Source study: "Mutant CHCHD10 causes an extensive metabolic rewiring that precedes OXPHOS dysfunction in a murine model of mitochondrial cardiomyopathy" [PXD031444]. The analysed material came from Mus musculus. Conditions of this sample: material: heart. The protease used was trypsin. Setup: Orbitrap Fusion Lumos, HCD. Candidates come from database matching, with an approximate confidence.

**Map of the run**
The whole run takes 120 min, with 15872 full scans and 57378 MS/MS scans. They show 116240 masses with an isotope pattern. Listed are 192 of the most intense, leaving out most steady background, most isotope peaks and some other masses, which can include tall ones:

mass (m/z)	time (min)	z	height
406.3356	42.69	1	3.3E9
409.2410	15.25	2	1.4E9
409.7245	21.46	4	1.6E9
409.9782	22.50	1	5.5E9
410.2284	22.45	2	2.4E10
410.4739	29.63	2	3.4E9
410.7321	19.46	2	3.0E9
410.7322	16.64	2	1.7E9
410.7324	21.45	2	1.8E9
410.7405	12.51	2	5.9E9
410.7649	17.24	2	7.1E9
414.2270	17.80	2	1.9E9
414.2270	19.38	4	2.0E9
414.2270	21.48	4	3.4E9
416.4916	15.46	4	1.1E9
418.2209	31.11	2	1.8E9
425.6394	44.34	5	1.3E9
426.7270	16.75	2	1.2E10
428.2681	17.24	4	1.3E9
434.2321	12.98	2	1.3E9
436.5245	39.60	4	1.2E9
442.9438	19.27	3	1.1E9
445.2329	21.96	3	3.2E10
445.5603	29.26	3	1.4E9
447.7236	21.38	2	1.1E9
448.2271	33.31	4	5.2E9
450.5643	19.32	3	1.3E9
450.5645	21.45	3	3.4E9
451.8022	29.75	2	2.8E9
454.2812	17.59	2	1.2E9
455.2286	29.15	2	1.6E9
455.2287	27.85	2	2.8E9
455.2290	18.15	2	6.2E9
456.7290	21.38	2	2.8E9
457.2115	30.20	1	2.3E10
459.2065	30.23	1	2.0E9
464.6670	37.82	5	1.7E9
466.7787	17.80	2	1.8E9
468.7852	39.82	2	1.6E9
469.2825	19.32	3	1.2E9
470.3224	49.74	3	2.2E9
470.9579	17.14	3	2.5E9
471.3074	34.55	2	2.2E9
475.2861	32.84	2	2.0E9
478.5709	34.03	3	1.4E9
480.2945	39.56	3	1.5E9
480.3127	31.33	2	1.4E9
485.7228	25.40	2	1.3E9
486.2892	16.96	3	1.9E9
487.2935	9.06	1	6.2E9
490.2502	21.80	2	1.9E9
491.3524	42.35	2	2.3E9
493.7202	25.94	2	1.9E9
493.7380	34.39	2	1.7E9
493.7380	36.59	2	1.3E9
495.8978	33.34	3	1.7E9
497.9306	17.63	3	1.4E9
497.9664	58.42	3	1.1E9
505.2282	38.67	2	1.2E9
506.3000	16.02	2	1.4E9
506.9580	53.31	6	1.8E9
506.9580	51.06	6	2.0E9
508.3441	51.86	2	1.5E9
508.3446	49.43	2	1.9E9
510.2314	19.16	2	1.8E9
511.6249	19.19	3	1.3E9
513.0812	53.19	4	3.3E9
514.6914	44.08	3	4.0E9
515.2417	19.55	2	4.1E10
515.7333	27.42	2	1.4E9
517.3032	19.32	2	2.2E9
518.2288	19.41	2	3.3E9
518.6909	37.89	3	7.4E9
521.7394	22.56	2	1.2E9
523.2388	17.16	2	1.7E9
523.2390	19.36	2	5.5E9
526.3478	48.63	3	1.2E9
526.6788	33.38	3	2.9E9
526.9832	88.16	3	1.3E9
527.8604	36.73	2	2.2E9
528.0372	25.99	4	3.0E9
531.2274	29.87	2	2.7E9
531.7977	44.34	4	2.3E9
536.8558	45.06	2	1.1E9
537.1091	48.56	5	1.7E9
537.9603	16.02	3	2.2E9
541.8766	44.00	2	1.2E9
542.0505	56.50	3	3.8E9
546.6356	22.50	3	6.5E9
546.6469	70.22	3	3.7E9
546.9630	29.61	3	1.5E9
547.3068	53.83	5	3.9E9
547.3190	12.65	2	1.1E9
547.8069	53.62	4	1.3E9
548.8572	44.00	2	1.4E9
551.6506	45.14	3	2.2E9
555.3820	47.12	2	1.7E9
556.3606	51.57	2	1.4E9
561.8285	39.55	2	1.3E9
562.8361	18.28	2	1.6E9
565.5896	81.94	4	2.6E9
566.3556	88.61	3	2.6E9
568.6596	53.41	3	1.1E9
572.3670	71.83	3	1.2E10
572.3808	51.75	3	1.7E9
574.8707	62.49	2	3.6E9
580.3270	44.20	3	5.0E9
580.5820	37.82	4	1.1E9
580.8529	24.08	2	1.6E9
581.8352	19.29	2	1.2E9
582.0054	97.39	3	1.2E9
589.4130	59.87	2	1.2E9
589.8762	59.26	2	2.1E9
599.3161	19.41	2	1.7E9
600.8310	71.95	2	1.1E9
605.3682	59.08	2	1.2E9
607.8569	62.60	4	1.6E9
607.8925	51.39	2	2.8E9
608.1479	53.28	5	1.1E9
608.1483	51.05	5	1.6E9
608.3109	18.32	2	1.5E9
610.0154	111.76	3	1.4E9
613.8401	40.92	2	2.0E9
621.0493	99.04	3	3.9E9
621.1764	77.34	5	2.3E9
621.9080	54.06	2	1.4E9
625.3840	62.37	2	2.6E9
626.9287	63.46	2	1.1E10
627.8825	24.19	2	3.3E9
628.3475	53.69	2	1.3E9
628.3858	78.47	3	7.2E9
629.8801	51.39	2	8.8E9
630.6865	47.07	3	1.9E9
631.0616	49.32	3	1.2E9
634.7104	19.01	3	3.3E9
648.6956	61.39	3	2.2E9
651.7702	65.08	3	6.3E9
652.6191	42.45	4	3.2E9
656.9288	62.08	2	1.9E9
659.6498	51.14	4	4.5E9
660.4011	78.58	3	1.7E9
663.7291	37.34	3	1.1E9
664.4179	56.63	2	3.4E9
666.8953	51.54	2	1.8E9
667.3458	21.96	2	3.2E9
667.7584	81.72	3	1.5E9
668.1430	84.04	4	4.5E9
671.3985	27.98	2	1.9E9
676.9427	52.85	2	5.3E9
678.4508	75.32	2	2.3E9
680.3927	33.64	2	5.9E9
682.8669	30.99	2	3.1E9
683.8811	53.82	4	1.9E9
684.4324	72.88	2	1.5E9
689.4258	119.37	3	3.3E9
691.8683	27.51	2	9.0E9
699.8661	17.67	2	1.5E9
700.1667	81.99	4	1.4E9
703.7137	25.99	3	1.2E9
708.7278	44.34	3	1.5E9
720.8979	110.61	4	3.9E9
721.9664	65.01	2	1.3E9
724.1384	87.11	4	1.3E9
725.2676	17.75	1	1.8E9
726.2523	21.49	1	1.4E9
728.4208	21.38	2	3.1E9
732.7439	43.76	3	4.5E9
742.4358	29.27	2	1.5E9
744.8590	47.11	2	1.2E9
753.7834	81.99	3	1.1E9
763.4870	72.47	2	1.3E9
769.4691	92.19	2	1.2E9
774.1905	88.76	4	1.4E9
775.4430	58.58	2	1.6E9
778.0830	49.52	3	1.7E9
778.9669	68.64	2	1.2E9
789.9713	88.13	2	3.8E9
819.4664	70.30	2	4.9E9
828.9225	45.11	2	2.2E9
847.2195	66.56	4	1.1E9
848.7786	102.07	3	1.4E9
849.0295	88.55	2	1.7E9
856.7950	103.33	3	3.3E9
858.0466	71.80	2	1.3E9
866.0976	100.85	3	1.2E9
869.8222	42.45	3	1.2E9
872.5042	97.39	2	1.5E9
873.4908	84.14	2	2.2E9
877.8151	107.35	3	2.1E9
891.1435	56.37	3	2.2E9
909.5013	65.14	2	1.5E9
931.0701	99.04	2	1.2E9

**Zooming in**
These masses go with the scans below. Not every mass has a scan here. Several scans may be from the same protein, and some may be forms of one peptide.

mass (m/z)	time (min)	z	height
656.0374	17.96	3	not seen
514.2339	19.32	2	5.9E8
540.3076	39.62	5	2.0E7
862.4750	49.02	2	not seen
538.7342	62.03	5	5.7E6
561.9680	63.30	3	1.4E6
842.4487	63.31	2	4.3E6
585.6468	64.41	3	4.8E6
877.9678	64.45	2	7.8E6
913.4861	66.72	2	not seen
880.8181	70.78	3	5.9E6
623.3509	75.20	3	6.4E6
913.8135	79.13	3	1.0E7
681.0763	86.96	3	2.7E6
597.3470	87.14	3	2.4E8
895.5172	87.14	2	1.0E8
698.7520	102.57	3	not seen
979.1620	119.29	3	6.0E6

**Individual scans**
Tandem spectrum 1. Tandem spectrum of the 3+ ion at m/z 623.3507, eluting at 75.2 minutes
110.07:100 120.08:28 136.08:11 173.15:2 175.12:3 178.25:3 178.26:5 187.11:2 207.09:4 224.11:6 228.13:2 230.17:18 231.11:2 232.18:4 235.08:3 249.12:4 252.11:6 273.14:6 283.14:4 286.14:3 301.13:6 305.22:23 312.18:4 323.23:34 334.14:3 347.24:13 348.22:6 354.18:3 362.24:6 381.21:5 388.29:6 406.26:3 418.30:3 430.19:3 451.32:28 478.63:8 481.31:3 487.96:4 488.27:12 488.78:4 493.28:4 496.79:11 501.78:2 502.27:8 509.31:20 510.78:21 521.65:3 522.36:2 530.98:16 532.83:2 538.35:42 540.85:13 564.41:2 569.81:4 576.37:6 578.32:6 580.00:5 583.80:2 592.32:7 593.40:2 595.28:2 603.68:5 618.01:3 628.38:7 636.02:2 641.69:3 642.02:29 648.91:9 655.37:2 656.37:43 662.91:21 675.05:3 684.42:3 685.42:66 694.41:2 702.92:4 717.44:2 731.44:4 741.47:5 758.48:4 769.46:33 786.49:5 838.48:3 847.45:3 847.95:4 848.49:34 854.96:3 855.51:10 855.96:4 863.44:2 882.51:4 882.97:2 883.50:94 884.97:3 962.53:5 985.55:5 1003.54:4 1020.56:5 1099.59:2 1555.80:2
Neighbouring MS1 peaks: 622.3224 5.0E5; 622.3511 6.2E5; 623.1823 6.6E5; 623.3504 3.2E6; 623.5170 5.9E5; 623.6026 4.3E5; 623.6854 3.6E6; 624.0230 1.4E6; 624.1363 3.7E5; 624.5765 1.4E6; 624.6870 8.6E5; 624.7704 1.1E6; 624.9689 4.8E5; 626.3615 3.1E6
Peak annotations:
110.07 → imm(H)
120.08 → imm(F)
136.08 → imm(Y)
224.11 → int(NH-CO)
228.13 → int(LN)
252.11 → int(NH)
273.14 → int(HY-CO)
301.13 → int(HY)
305.22 → cleaved tag
362.24 → b1
451.32 → y1
481.31 → a2
493.28 → y5++
501.78 → b6-H2O++
502.27 → b6-NH3++
509.31 → b2
510.78 → b6++
538.35 → y2
583.80 → b7-NH3++
592.32 → b7++
628.38 → a3
656.37 → b3
685.42 → y3
741.47 → a4
769.46 → b4
848.49 → y4
855.51 → a5
883.50 → b5
985.55 → y5
1003.54 → b6-NH3
1020.56 → b6
1099.59 → y6
Rank 1: [+304.2071]-GFFLNHYFSK[+304.2071]
Conf.: 99%
Other possibilities: nothing close
From: Prostaglandin reductase-3 (Ptgr3, Q8BGC4)

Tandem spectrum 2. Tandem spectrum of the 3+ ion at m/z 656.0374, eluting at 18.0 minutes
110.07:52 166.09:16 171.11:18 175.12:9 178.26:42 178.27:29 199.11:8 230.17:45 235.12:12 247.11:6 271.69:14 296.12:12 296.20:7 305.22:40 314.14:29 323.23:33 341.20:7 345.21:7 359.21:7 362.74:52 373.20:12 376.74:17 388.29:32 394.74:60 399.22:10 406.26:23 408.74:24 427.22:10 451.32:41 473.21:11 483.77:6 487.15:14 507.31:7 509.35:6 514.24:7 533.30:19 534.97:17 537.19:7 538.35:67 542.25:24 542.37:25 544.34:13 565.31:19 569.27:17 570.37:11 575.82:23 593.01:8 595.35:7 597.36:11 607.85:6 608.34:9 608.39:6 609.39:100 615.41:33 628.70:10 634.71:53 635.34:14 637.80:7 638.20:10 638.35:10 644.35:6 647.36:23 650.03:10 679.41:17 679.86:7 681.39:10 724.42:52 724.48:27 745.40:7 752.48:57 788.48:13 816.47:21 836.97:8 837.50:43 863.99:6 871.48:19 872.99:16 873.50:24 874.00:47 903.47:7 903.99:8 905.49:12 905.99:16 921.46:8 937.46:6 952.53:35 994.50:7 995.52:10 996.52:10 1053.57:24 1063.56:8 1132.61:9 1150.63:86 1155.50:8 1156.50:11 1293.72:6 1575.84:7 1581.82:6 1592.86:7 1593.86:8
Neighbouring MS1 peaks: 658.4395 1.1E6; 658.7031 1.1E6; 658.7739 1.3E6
Peak annotations:
110.07 → imm(H)
247.11 → b2
296.12 → int(PTD-H2O)
305.22 → cleaved tag
314.14 → int(PTD)
408.74 → b4++
427.22 → int(PTDL)
451.32 → y1
538.35 → y2
542.25 → int(PTDLD)
565.31 → b7++
575.82 → y8++
609.39 → y3
615.41 → b3-CH4SO
634.71 → precursor-CH4SO+++
635.34 → y9-H2O++
644.35 → y9++
650.03 → precursor-H2O+++
679.41 → b3
724.42 → y4
752.48 → b4-CH4SO
788.48 → a4
816.47 → b4
837.50 → y5
952.53 → y6
1053.57 → y7
1132.61 → y8-H2O
1150.63 → y8
1293.72 → b9-CH4SO
Rank 1: VM[+15.9949]K[+304.2071]HPTDLDASK[+304.2071]
Conf.: 99%
Other possibilities: nothing close
From: Creatine kinase S-type, mitochondrial (Ckmt2, Q6P8J7)

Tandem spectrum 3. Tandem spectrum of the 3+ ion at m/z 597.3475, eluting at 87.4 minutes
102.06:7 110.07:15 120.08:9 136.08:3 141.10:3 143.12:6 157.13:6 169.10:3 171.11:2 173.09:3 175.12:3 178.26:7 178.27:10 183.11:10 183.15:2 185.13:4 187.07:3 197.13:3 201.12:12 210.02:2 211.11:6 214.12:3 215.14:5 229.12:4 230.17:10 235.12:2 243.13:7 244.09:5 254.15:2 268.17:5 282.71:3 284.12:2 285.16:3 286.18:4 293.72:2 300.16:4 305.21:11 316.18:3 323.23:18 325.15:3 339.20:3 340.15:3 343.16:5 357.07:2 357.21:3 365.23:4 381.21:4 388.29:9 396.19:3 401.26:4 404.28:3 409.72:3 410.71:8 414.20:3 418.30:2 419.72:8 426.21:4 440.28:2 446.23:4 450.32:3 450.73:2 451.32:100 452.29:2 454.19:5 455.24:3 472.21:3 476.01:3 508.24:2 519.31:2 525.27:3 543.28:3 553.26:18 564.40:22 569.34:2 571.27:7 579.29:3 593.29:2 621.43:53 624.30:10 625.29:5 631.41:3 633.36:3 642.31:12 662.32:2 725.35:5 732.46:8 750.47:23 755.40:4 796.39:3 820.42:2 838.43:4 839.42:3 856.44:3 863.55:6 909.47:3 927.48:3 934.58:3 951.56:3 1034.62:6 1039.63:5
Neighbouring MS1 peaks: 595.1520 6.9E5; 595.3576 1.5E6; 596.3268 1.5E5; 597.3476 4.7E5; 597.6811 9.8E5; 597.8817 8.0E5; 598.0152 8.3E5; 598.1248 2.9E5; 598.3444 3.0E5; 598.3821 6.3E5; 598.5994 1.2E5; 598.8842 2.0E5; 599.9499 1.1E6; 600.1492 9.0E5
Peak annotations:
102.06 → a1
143.12 → int(VA-CO)
157.13 → int(AI-CO)
171.11 → int(VA)
173.09 → int(TA)
185.13 → int(AI)
187.07 → int(EG)
197.13 → int(IT-H2O)
201.12 → a2
211.11 → b2-H2O
214.12 → int(NV)
215.14 → int(IT)
229.12 → b2
243.13 → int(LE)
244.09 → int(EN)
268.17 → int(AIT-H2O)
282.71 → y2++
285.16 → int(NVA)
286.18 → int(AIT)
300.16 → int(LEG)
305.21 → cleaved tag
325.15 → int(VEN-H2O)
340.15 → b3-H2O
343.16 → int(VEN)
357.21 → int(AITA)
414.20 → int(ENVA)
451.32 → y1
454.19 → b4-H2O
472.21 → b4
543.28 → a5
553.26 → b5-H2O
564.40 → y2
571.27 → b5
621.43 → y3
624.30 → b6-H2O
625.29 → b6-NH3
642.31 → b6
732.46 → y4-H2O
750.47 → y4
755.40 → b7
838.43 → b8-H2O
839.42 → b8-NH3
856.44 → b8
863.55 → y5
909.47 → b9-H2O
927.48 → b9
934.58 → y6
Rank 1: EVENVAITALEGLK[+304.2071]
Conf.: 99%
Other possibilities: nothing close
From: Creatine kinase S-type, mitochondrial (Ckmt2, Q6P8J7)

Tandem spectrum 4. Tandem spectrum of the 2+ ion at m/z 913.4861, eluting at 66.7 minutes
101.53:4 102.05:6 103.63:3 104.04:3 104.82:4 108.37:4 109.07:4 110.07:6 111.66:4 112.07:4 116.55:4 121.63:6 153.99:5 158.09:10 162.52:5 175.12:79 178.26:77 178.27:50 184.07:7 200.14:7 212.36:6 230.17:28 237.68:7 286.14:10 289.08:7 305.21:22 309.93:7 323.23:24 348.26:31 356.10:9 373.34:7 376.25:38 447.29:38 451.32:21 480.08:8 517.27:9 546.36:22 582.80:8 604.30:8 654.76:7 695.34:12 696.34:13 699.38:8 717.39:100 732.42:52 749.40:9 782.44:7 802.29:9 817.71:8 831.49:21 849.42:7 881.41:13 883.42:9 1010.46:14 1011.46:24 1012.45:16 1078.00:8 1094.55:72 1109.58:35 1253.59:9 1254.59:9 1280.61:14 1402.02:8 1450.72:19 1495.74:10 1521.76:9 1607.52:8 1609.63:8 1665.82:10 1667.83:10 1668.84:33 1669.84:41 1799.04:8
Peak annotations:
158.09 → y1-NH3
175.12 → y1
286.14 → int(VAD)
305.21 → cleaved tag
348.26 → a1
376.25 → b1
447.29 → b2
517.27 → y4
546.36 → b3
604.30 → y5
699.38 → y6-H2O
717.39 → y6
732.42 → b5
831.49 → b6
1094.55 → y9
1109.58 → b8
1280.61 → y11
1450.72 → y13
Rank 1: [+304.2071]-AAVADVYDISNIDR
Conf.: 99%
Other possibilities: nothing close
From: Creatine kinase S-type, mitochondrial (Ckmt2, Q6P8J7)

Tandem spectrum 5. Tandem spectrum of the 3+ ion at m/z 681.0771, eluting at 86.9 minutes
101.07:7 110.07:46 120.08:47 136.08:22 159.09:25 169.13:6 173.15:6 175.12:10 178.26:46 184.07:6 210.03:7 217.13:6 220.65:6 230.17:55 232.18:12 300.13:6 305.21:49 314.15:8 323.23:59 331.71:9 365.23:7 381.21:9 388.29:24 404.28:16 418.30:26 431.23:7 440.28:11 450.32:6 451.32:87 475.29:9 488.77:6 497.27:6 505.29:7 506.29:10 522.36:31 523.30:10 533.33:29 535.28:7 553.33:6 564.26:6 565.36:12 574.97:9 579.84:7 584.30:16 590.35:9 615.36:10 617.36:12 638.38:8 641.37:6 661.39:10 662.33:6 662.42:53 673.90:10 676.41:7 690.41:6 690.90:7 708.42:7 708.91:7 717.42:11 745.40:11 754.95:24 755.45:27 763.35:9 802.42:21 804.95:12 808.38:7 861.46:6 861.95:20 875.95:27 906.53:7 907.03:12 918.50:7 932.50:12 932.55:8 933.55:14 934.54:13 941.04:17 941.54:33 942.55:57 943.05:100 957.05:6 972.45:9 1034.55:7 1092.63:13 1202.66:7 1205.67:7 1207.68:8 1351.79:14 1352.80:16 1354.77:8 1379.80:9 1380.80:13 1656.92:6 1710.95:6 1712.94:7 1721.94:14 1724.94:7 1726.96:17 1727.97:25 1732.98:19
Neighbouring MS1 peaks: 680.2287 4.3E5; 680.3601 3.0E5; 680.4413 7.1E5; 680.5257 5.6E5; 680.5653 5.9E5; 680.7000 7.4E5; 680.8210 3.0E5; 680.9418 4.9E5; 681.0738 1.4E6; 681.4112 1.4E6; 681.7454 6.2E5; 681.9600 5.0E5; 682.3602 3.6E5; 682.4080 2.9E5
Peak annotations:
120.08 → imm(F)
305.21 → cleaved tag
331.71 → y3++
418.30 → b1
431.23 → int(PFSV)
451.32 → y1
475.29 → b5++
533.33 → b2
565.36 → y2
662.42 → y3
690.41 → b9++
690.90 → b9++ isotope
754.95 → y10++
755.45 → y10++ isotope
932.55 → b5-NH3
1092.63 → y7
1379.80 → b9
1380.80 → b9 isotope
Rank 1: [+304.2071]-LDFLRPFSVPNK[+304.2071]
Conf.: 99%
Other possibilities: nothing close
From: Proteasome subunit beta type-7 (Psmb7, P70195)

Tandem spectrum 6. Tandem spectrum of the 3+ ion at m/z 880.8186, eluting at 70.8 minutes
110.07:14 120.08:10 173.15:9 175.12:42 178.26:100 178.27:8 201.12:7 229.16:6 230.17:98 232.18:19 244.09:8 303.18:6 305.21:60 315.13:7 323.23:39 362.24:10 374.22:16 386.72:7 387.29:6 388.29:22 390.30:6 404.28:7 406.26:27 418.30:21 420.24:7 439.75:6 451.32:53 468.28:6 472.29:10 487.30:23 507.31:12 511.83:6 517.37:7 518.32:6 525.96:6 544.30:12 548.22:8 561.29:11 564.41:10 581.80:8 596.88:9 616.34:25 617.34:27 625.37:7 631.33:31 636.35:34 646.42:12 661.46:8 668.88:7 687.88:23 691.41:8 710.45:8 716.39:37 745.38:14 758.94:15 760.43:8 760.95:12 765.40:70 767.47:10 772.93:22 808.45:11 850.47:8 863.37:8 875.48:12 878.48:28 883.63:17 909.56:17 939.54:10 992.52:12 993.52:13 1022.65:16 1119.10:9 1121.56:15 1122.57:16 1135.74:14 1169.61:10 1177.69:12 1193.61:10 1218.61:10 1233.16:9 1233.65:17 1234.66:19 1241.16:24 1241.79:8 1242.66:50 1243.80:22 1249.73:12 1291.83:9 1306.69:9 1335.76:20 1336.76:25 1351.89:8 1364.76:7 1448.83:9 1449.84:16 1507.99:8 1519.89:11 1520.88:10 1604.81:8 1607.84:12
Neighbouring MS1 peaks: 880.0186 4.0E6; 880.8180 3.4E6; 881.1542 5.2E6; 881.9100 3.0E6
Peak annotations:
175.12 → y1
303.18 → y2
305.21 → cleaved tag
315.13 → int(NEA)
374.22 → y3
406.26 → b1
487.30 → y4
507.31 → b2
616.34 → y5
636.35 → b3
745.38 → y6
765.40 → b4
878.48 → b5
992.52 → b6
993.52 → b6 isotope
1121.56 → b7
1122.57 → b7 isotope
1177.69 → y7
1335.76 → y9
1336.76 → y9 isotope
1448.83 → y10
Rank 1: [+304.2071]-TTEELNEALSAK[+304.2071]EEIAQR
Conf.: 99%
Other possibilities: nothing close
From: Protein Hook homolog 3 (Hook3, Q8BUK6)

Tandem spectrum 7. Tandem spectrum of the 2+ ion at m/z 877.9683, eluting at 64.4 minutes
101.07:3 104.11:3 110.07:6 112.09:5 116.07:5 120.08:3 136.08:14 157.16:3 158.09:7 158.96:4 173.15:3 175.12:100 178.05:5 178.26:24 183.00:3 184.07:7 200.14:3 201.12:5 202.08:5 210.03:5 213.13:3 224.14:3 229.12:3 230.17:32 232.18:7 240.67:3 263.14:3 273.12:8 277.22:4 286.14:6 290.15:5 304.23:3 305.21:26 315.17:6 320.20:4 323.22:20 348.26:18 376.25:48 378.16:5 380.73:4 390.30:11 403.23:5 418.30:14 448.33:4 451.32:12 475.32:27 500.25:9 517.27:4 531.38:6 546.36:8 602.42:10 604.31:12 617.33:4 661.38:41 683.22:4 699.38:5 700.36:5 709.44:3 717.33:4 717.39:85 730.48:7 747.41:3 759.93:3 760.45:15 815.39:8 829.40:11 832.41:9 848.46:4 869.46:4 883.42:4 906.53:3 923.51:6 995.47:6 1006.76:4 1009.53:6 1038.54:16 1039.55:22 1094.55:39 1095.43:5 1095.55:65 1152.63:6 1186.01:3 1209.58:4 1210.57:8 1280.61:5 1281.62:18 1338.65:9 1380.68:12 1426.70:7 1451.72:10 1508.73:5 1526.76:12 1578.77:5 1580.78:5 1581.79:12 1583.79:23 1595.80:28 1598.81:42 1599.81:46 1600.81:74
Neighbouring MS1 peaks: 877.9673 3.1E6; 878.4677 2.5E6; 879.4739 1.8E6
Relative to scan 4, the neutral mass is about 71.04 Da lighter. The peaks in common include scan 4's b1, y1, y4, y5, y6, y9 and y11. Shifted by that mass: that scan's b3 to 475.32 (b2 here), b5 to 661.38 (b4 here), b6 to 760.45 (b5 here), b8 to 1038.54 (b7 here).
Peak annotations:
112.09 → imm(R-NH3)
136.08 → imm(Y)
158.09 → y1-NH3
175.12 → y1
184.07 → int(SN-H2O)
201.12 → int(IS)
202.08 → int(SN)
229.12 → int(DI)
263.14 → int(VY)
273.12 → y2-NH3
286.14 → int(VAD)
290.15 → y2
305.21 → cleaved tag
315.17 → int(ISN)
348.26 → a1
376.25 → b1
378.16 → int(DVY)
403.23 → y3
475.32 → b2
500.25 → y4-NH3
517.27 → y4
546.36 → b3
604.31 → y5
661.38 → b4
699.38 → y6-H2O
700.36 → y6-NH3
717.39 → y6
760.45 → b5
815.39 → y7-NH3
832.41 → y7
923.51 → b6
995.47 → y8
1038.54 → b7
1094.55 → y9
1209.58 → y10
1280.61 → y11
Rank 1: [+304.2071]-AVADVYDISNIDR
Conf.: 99%
Other possibilities: nothing close
From: Creatine kinase S-type, mitochondrial (Ckmt2, Q6P8J7)

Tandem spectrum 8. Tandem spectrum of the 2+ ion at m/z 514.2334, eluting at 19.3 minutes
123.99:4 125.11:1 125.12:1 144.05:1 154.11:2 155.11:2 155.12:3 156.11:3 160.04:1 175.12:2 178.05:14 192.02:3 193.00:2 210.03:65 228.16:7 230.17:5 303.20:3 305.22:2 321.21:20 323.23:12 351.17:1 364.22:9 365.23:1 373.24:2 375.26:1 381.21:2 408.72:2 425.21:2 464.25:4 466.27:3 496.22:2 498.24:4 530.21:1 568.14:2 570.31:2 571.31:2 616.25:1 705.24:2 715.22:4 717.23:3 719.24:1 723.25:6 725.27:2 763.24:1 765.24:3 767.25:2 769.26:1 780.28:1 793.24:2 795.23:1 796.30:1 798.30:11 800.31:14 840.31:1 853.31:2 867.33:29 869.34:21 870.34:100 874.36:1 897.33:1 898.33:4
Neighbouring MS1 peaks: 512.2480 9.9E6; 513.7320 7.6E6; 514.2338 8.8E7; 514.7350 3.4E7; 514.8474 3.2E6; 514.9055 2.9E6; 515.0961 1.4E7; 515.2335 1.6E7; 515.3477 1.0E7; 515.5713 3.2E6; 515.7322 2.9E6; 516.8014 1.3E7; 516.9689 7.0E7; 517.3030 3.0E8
Peak annotations: none made
Rank 1: no reliable match

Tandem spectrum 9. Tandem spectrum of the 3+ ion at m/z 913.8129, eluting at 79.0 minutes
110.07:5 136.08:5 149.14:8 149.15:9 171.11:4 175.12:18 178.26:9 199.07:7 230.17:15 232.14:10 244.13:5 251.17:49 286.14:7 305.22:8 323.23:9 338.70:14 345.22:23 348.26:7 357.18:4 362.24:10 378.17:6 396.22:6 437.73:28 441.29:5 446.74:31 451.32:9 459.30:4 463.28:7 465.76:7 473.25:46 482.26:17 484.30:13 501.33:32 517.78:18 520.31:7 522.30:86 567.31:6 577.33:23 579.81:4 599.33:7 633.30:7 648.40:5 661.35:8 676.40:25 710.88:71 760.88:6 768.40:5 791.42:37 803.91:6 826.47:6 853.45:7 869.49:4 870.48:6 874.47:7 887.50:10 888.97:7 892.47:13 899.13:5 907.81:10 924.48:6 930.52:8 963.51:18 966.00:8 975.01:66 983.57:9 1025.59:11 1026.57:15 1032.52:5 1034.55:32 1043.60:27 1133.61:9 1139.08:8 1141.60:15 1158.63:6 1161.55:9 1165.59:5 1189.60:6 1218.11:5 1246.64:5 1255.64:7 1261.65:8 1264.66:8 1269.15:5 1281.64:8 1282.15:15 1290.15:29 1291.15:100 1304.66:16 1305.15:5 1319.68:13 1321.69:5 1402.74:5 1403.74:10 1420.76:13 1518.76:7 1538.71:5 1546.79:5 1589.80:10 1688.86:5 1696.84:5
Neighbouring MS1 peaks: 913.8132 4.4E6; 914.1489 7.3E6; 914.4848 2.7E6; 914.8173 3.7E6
Peak annotations:
136.08 → imm(Y)
171.11 → int(AV)
175.12 → y1
232.14 → y2
244.13 → int(TAA)
251.17 → y4++
286.14 → int(VAD)
305.22 → cleaved tag
345.22 → y3
357.18 → int(AVAD)
362.24 → b1
378.17 → int(DVY)
463.28 → b2
465.76 → y8++
484.30 → y4-NH3
501.33 → y4
520.31 → b3
522.30 → y9++
577.33 → b4
579.81 → y10++
599.33 → y5-NH3
648.40 → a5
661.35 → y11++
676.40 → b5
710.88 → y12++
768.40 → y13++
791.42 → b6
803.91 → y14++
853.45 → y15++
874.47 → b7-H2O
888.97 → y16++
892.47 → b7
907.81 → precursor-H2O+++
924.48 → y17++
930.52 → y8
963.51 → b8
966.00 → y18-H2O++
975.01 → y18++
1025.59 → y9-H2O
1026.57 → y9-NH3
1032.52 → y19++
1034.55 → b9
1043.60 → y9
1133.61 → b10
1139.08 → y22++
1141.60 → y10-NH3
1158.63 → y10
1189.60 → y23++
1304.66 → y11-NH3
1319.68 → b12
1321.69 → y11
1402.74 → y12-H2O
1403.74 → y12-NH3
1420.76 → y12
1518.76 → y13-NH3
1589.80 → y14-NH3
1688.86 → y15-NH3
1696.84 → b15
Rank 1: [+304.2071]-GTGGVDTAAVADVYDISNIDRIGR
Conf.: 99%
Other possibilities: nothing close
From: Creatine kinase S-type, mitochondrial (Ckmt2, Q6P8J7)

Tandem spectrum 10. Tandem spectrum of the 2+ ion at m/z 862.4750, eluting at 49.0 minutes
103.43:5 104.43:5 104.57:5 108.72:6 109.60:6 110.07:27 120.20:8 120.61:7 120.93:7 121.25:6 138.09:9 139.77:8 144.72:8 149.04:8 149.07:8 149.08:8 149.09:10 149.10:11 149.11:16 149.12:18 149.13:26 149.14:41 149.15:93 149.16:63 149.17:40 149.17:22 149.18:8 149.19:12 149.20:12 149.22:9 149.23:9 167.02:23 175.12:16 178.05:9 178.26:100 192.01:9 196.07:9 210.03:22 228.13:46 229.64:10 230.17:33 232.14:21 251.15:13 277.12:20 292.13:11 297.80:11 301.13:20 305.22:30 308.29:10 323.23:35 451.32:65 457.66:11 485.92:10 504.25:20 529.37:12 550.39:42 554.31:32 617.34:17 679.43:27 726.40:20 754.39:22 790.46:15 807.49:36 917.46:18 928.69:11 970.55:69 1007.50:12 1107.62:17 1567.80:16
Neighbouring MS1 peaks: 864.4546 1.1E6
Peak annotations:
110.07 → imm(H)
228.13 → b2
305.22 → cleaved tag
451.32 → y1
504.25 → b4
550.39 → y2
554.31 → y6++
617.34 → b5
679.43 → y3
726.40 → a6
754.39 → b6
790.46 → y4-NH3
807.49 → y4
917.46 → b7
970.55 → y5
1107.62 → y6
Rank 1: VQFELHYQEVK[+304.2071]
Conf.: 99%
Other possibilities: nothing close
From: Inter-alpha-trypsin inhibitor heavy chain H2 (Itih2, Q61703)

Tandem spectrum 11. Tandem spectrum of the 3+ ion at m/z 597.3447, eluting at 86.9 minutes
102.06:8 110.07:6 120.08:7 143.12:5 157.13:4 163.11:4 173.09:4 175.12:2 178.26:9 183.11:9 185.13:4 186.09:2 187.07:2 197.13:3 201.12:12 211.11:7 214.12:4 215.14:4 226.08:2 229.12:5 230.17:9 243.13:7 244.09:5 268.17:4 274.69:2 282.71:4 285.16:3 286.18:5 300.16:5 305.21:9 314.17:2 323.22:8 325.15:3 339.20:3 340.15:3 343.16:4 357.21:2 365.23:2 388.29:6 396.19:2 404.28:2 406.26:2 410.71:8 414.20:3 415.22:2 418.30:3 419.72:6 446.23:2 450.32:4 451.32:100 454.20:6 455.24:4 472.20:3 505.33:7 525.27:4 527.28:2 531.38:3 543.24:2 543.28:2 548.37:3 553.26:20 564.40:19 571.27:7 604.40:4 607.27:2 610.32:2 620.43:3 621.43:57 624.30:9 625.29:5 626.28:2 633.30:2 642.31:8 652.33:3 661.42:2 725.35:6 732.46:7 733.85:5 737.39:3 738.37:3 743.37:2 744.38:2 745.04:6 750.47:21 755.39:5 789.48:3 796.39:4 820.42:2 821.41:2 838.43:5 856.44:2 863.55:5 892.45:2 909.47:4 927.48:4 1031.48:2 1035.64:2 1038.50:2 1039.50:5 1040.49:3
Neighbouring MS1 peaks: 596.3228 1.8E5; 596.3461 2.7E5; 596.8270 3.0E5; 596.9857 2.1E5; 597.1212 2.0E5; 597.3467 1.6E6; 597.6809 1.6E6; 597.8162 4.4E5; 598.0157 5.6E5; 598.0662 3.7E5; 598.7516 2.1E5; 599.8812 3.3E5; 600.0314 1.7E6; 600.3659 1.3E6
Same precursor as scan 3. Recurring here: scan 3's b8, b9, y1, y2, y2++, y3, y4 and y5.
Peak annotations:
102.06 → a1
157.13 → int(AI-CO)
173.09 → int(TA)
185.13 → int(AI)
187.07 → int(EG)
197.13 → int(IT-H2O)
201.12 → a2
211.11 → b2-H2O
214.12 → int(NV)
215.14 → int(IT)
226.08 → int(EN-H2O)
229.12 → b2
243.13 → int(LE)
244.09 → int(EN)
268.17 → int(AIT-H2O)
282.71 → y2++
285.16 → int(NVA)
286.18 → int(AIT)
300.16 → int(LEG)
305.21 → cleaved tag
314.17 → int(ALE)
325.15 → int(VEN-H2O)
340.15 → b3-H2O
343.16 → int(VEN)
357.21 → int(AITA)
414.20 → int(ENVA)
415.22 → int(TALE)
451.32 → y1
454.20 → b4-H2O
472.20 → b4
543.28 → a5
553.26 → b5-H2O
564.40 → y2
571.27 → b5
604.40 → y3-NH3
621.43 → y3
624.30 → b6-H2O
625.29 → b6-NH3
642.31 → b6
732.46 → y4-H2O
737.39 → b7-H2O
738.37 → b7-NH3
750.47 → y4
755.39 → b7
838.43 → b8-H2O
856.44 → b8
863.55 → y5
909.47 → b9-H2O
927.48 → b9
1035.64 → y7
Rank 1: EVENVAITALEGLK[+304.2071]
Conf.: 99%
Other possibilities: nothing close
From: Creatine kinase S-type, mitochondrial (Ckmt2, Q6P8J7)

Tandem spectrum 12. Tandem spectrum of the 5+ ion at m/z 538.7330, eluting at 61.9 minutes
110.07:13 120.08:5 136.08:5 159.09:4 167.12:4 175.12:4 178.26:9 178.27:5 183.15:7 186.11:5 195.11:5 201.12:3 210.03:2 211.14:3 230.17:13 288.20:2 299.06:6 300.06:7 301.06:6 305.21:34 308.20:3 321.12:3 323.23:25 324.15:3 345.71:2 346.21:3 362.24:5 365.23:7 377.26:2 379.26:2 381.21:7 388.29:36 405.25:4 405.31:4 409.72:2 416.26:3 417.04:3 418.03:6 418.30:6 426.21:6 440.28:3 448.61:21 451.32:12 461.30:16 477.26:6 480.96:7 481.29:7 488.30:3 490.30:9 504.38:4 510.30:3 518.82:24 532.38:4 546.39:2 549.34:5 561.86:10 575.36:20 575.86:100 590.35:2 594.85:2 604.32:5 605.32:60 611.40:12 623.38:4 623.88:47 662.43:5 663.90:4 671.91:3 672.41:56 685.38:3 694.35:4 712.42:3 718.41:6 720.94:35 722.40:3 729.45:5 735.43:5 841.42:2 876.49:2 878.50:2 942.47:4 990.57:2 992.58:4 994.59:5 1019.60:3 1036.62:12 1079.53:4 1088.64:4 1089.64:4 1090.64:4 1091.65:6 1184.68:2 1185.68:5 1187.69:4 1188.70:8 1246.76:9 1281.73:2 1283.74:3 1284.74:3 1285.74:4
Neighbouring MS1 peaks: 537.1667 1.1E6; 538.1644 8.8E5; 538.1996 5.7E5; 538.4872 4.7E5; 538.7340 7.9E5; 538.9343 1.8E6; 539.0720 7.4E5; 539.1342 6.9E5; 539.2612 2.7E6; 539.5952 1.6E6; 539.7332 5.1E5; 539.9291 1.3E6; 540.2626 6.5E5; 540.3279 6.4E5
Peak annotations:
120.08 → imm(F)
167.12 → int(PP-CO)
183.15 → int(PL-CO)
195.11 → int(PP)
211.14 → int(PL)
305.21 → cleaved tag
308.20 → int(PPL)
346.21 → y6+++
362.24 → b1
405.25 → int(PPPL)
416.26 → y8+++
448.61 → y9+++
451.32 → y1
480.96 → y10+++
481.29 → y10+++ isotope
490.30 → b2
504.38 → int(K[+304.2071]V-CO)
510.30 → y6-NH3++
518.82 → y6++
532.38 → int(K[+304.2071]V)
546.39 → int(IK[+304.2071])
575.36 → y7++
575.86 → b5++
605.32 → b3
623.88 → y8++
663.90 → y9-NH3++
672.41 → y9++
712.42 → y10-NH3++
718.41 → b4
720.94 → y10++
1019.60 → y6-NH3
1036.62 → y6
1246.76 → y8
Rank 1: [+304.2071]-GQDIK[+304.2071]VPPPLPQFGRK[+304.2071]
Conf.: 99%
Other possibilities: nothing close
From: Creatine kinase S-type, mitochondrial (Ckmt2, Q6P8J7)

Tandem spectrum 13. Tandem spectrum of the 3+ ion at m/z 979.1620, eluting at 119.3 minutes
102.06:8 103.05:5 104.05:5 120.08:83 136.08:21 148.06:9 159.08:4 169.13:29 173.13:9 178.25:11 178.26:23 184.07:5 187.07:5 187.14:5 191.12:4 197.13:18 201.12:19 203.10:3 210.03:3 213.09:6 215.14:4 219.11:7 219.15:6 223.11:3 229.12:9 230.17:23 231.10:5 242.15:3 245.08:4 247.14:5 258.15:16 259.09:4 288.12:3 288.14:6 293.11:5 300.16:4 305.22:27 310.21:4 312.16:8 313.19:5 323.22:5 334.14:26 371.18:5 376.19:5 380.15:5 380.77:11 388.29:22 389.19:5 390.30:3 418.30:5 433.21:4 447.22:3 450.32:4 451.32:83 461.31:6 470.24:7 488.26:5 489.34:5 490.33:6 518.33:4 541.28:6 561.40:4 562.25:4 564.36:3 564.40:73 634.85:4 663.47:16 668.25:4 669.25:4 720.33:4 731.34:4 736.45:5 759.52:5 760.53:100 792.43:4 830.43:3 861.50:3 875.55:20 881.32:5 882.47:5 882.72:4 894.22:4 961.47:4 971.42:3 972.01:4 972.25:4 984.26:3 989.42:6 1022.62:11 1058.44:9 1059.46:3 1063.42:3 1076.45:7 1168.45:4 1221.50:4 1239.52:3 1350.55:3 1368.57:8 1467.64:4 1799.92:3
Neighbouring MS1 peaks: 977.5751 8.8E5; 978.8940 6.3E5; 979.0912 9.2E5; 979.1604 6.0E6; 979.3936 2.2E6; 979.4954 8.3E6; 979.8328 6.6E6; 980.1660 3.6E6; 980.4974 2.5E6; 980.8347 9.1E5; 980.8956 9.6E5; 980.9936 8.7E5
Peak annotations:
102.06 → imm(E)
104.05 → imm(M)
120.08 → imm(F)
136.08 → imm(Y)
159.08 → int(AD-CO)
169.13 → int(PV-CO)
173.13 → a2
187.07 → int(AD)
191.12 → int(FA-CO)
197.13 → int(PV)
201.12 → b2
213.09 → int(DP)
219.11 → int(FA)
219.15 → int(VF-CO)
229.12 → int(EV)
231.10 → int(EE-CO)
245.08 → int(DE)
247.14 → int(VF)
258.15 → b3
259.09 → int(EE)
288.14 → int(VGM)
293.11 → int(YE)
300.16 → int(ADL)
305.22 → cleaved tag
310.21 → int(PVI)
312.16 → int(DPV)
334.14 → int(FAD)
371.18 → b4-H2O
376.19 → int(EVF)
380.15 → int(ESY)
380.77 → y4++
389.19 → b4
433.21 → int(VFAD)
447.22 → int(EVFA)
451.32 → y1
470.24 → b5-H2O
488.26 → b5
541.28 → b6-H2O
564.40 → y2
663.47 → y3
731.34 → b8
760.53 → y4
875.55 → y5
971.42 → b10-H2O
989.42 → b10
1022.62 → y6
1058.44 → b11-H2O
1076.45 → b11
1221.50 → b12-H2O
1239.52 → b12
1350.55 → b13-H2O
1368.57 → b13
1467.64 → b14
Rank 1: TVGMVAGDEESYEVFADLFDPVIK[+304.2071]
Conf.: 99%
Other possibilities: nothing close
From: Creatine kinase S-type, mitochondrial (Ckmt2, Q6P8J7)

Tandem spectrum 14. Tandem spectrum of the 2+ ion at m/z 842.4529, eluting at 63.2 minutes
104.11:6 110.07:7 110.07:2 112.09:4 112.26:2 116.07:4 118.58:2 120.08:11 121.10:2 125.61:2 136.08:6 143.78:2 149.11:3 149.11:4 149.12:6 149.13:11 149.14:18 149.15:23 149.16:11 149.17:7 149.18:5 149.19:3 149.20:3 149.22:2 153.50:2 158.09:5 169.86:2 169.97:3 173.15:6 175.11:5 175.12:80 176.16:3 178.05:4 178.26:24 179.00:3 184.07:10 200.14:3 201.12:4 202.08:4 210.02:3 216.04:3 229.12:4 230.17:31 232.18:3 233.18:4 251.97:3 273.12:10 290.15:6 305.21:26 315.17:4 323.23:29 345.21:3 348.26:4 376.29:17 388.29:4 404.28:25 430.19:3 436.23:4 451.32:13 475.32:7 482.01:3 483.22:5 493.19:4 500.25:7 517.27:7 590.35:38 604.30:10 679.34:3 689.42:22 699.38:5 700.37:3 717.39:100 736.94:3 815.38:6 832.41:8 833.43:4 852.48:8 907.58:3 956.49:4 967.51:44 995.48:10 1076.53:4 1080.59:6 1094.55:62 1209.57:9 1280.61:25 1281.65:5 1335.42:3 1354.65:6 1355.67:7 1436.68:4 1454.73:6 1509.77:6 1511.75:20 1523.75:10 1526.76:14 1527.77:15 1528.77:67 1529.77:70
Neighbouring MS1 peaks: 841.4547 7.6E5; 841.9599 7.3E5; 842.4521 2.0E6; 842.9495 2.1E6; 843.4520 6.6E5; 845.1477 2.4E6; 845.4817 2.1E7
Against scan 7, this peptide measures about 71.03 Da lighter. The peaks in common include scan 7's y4, y5, y6, y7, y8, y9, y10 and y11. Moved by the same mass: that scan's b2 to 404.28 (b1 here), b3 to 475.32 (b2 here), b4 to 590.35 (b3 here), b5 to 689.42 (b4 here), b6 to 852.48 (b5 here).
Peak annotations:
112.09 → imm(R-NH3)
136.08 → imm(Y)
158.09 → y1-NH3
175.12 → y1
184.07 → int(SN-H2O)
201.12 → int(IS)
202.08 → int(SN)
229.12 → int(DI)
273.12 → y2-NH3
290.15 → y2
305.21 → cleaved tag
315.17 → int(ISN)
376.29 → a1
404.28 → b1
430.19 → int(DISN)
475.32 → b2
493.19 → int(DVYD)
500.25 → y4-NH3
517.27 → y4
590.35 → b3
604.30 → y5
689.42 → b4
699.38 → y6-H2O
700.37 → y6-NH3
717.39 → y6
815.38 → y7-NH3
832.41 → y7
833.43 → precursor-H2O++
852.48 → b5
967.51 → b6
995.48 → y8
1076.53 → y9-H2O
1080.59 → b7
1094.55 → y9
1209.57 → y10
1280.61 → y11
1281.65 → b9
1509.77 → b11
Rank 1: [+304.2071]-VADVYDISNIDR
Conf.: 99%
Other possibilities: nothing close
From: Creatine kinase S-type, mitochondrial (Ckmt2, Q6P8J7)

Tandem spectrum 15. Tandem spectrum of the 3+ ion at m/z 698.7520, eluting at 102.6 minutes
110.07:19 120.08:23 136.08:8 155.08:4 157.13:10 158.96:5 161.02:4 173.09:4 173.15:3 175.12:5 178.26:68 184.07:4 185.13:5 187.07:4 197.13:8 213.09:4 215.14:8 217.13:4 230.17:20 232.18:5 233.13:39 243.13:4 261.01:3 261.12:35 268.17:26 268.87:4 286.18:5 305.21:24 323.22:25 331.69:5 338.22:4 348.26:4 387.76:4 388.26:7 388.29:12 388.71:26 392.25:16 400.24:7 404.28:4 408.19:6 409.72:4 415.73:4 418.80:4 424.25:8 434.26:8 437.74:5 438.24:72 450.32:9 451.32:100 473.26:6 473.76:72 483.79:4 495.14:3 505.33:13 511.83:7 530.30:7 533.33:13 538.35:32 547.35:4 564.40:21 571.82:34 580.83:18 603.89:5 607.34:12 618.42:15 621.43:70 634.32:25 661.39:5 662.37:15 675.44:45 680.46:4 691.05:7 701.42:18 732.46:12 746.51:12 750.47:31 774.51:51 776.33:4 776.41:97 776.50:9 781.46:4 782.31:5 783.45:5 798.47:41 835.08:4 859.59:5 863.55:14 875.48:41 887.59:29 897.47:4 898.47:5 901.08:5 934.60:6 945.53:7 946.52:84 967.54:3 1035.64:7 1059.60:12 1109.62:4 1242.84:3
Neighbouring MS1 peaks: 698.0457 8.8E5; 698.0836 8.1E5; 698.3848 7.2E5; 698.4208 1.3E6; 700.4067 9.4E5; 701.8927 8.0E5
Compared with scan 3, the neutral mass is about 304.21 Da heavier. Shared peaks include scan 3's y1, y2, y3, y4, y5 and y6. Shifted by that mass: that scan's b2 to 533.33, b4 to 776.41, b5 to 875.48, b6 to 946.52, b7 to 1059.60.
Peak annotations:
268.17 → int(AIT-H2O)
286.18 → int(AIT)
305.21 → cleaved tag
434.26 → b1
451.32 → y1
505.33 → a2
533.33 → b2
564.40 → y2
621.43 → y3
662.37 → b3
732.46 → y4-H2O
750.47 → y4
776.41 → b4
781.46 → y12++
863.55 → y5
875.48 → b5
934.60 → y6
946.52 → b6
1035.64 → y7
1059.60 → b7
Rank 1: [+304.2071]-EVENVAITALEGLK[+304.2071]
Conf.: 99%
Other possibilities: nothing close
From: Creatine kinase S-type, mitochondrial (Ckmt2, Q6P8J7)

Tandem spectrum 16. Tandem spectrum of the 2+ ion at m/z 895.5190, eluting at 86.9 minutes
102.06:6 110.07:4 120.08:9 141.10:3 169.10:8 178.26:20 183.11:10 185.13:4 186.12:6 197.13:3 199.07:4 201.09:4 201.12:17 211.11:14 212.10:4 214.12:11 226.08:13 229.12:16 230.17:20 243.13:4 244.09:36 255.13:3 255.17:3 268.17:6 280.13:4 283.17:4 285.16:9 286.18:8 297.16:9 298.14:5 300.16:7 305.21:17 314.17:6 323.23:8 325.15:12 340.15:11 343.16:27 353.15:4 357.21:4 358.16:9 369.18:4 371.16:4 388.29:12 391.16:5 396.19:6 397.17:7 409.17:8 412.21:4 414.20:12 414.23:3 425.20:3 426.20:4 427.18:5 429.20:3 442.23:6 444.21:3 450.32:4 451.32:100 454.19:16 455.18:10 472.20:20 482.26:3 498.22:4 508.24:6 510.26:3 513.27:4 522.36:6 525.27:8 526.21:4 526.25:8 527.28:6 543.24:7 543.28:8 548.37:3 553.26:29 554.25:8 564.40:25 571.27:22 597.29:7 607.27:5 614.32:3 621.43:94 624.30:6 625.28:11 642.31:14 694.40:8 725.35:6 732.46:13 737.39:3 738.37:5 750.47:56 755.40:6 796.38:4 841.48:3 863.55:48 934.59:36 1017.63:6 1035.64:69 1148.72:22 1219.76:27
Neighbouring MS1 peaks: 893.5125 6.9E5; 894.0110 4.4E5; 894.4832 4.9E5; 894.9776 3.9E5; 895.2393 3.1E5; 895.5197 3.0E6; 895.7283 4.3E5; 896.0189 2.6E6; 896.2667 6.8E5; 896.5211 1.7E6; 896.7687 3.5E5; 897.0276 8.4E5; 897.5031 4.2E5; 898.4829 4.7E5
The same neutral mass as scan 3, at another charge and at about the same time. Shared peaks include scan 3's b6, b7, y1, y2, y3, y4, y5 and y6.
Peak annotations:
102.06 → a1
185.13 → int(AI)
186.12 → int(NV-CO)
201.12 → a2
211.11 → b2-H2O
214.12 → int(NV)
226.08 → int(EN-H2O)
229.12 → b2
243.13 → int(LE)
244.09 → int(EN)
268.17 → int(AIT-H2O)
285.16 → int(NVA)
286.18 → int(AIT)
300.16 → int(LEG)
305.21 → cleaved tag
314.17 → int(ALE)
325.15 → int(VEN-H2O)
340.15 → b3-H2O
343.16 → int(VEN)
357.21 → int(AITA)
358.16 → b3
414.20 → int(ENVA)
442.23 → int(VENV)
444.21 → a4
451.32 → y1
454.19 → b4-H2O
455.18 → b4-NH3
472.20 → b4
543.28 → a5
553.26 → b5-H2O
554.25 → b5-NH3
564.40 → y2
571.27 → b5
614.32 → a6
621.43 → y3
624.30 → b6-H2O
625.28 → b6-NH3
642.31 → b6
732.46 → y4-H2O
737.39 → b7-H2O
738.37 → b7-NH3
750.47 → y4
755.40 → b7
863.55 → y5
934.59 → y6
1017.63 → y7-H2O
1035.64 → y7
1148.72 → y8
1219.76 → y9
Rank 1: EVENVAITALEGLK[+304.2071]
Conf.: 99%
Other possibilities: nothing close
From: Creatine kinase S-type, mitochondrial (Ckmt2, Q6P8J7)

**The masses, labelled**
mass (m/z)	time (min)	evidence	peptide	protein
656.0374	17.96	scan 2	VM[+15.9949]K[+304.2071]HPTDLDASK[+304.2071]	Ckmt2
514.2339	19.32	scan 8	unassigned	-
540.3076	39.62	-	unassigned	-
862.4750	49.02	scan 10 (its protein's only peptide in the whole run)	VQFELHYQEVK[+304.2071]	Itih2 (rests on one peptide)
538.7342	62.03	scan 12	[+304.2071]-GQDIK[+304.2071]VPPPLPQFGRK[+304.2071]	Ckmt2
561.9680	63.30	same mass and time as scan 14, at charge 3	[+304.2071]-VADVYDISNIDR	Ckmt2
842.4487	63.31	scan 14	[+304.2071]-VADVYDISNIDR	Ckmt2
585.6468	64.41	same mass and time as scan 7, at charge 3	[+304.2071]-AVADVYDISNIDR	Ckmt2
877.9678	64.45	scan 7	[+304.2071]-AVADVYDISNIDR	Ckmt2
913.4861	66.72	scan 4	[+304.2071]-AAVADVYDISNIDR	Ckmt2
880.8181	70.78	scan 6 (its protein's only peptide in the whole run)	[+304.2071]-TTEELNEALSAK[+304.2071]EEIAQR	Hook3 (rests on one peptide)
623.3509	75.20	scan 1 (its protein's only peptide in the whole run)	[+304.2071]-GFFLNHYFSK[+304.2071]	Ptgr3 (rests on one peptide)
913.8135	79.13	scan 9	[+304.2071]-GTGGVDTAAVADVYDISNIDRIGR	Ckmt2
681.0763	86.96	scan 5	[+304.2071]-LDFLRPFSVPNK[+304.2071]	Psmb7
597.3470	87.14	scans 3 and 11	EVENVAITALEGLK[+304.2071]	Ckmt2
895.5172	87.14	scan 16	EVENVAITALEGLK[+304.2071]	Ckmt2
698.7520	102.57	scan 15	[+304.2071]-EVENVAITALEGLK[+304.2071]	Ckmt2
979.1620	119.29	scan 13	TVGMVAGDEESYEVFADLFDPVIK[+304.2071]	Ckmt2

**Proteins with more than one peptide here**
- Scans 2, 3, 4, 7, 9, 11, 12, 13, 14, 15 and 16: 8 peptides of Creatine kinase S-type, mitochondrial (Ckmt2, Q6P8J7). These scans cover residues 105-128, 138-149, 187-200, 355-378 and 404-419 of its 419 residues.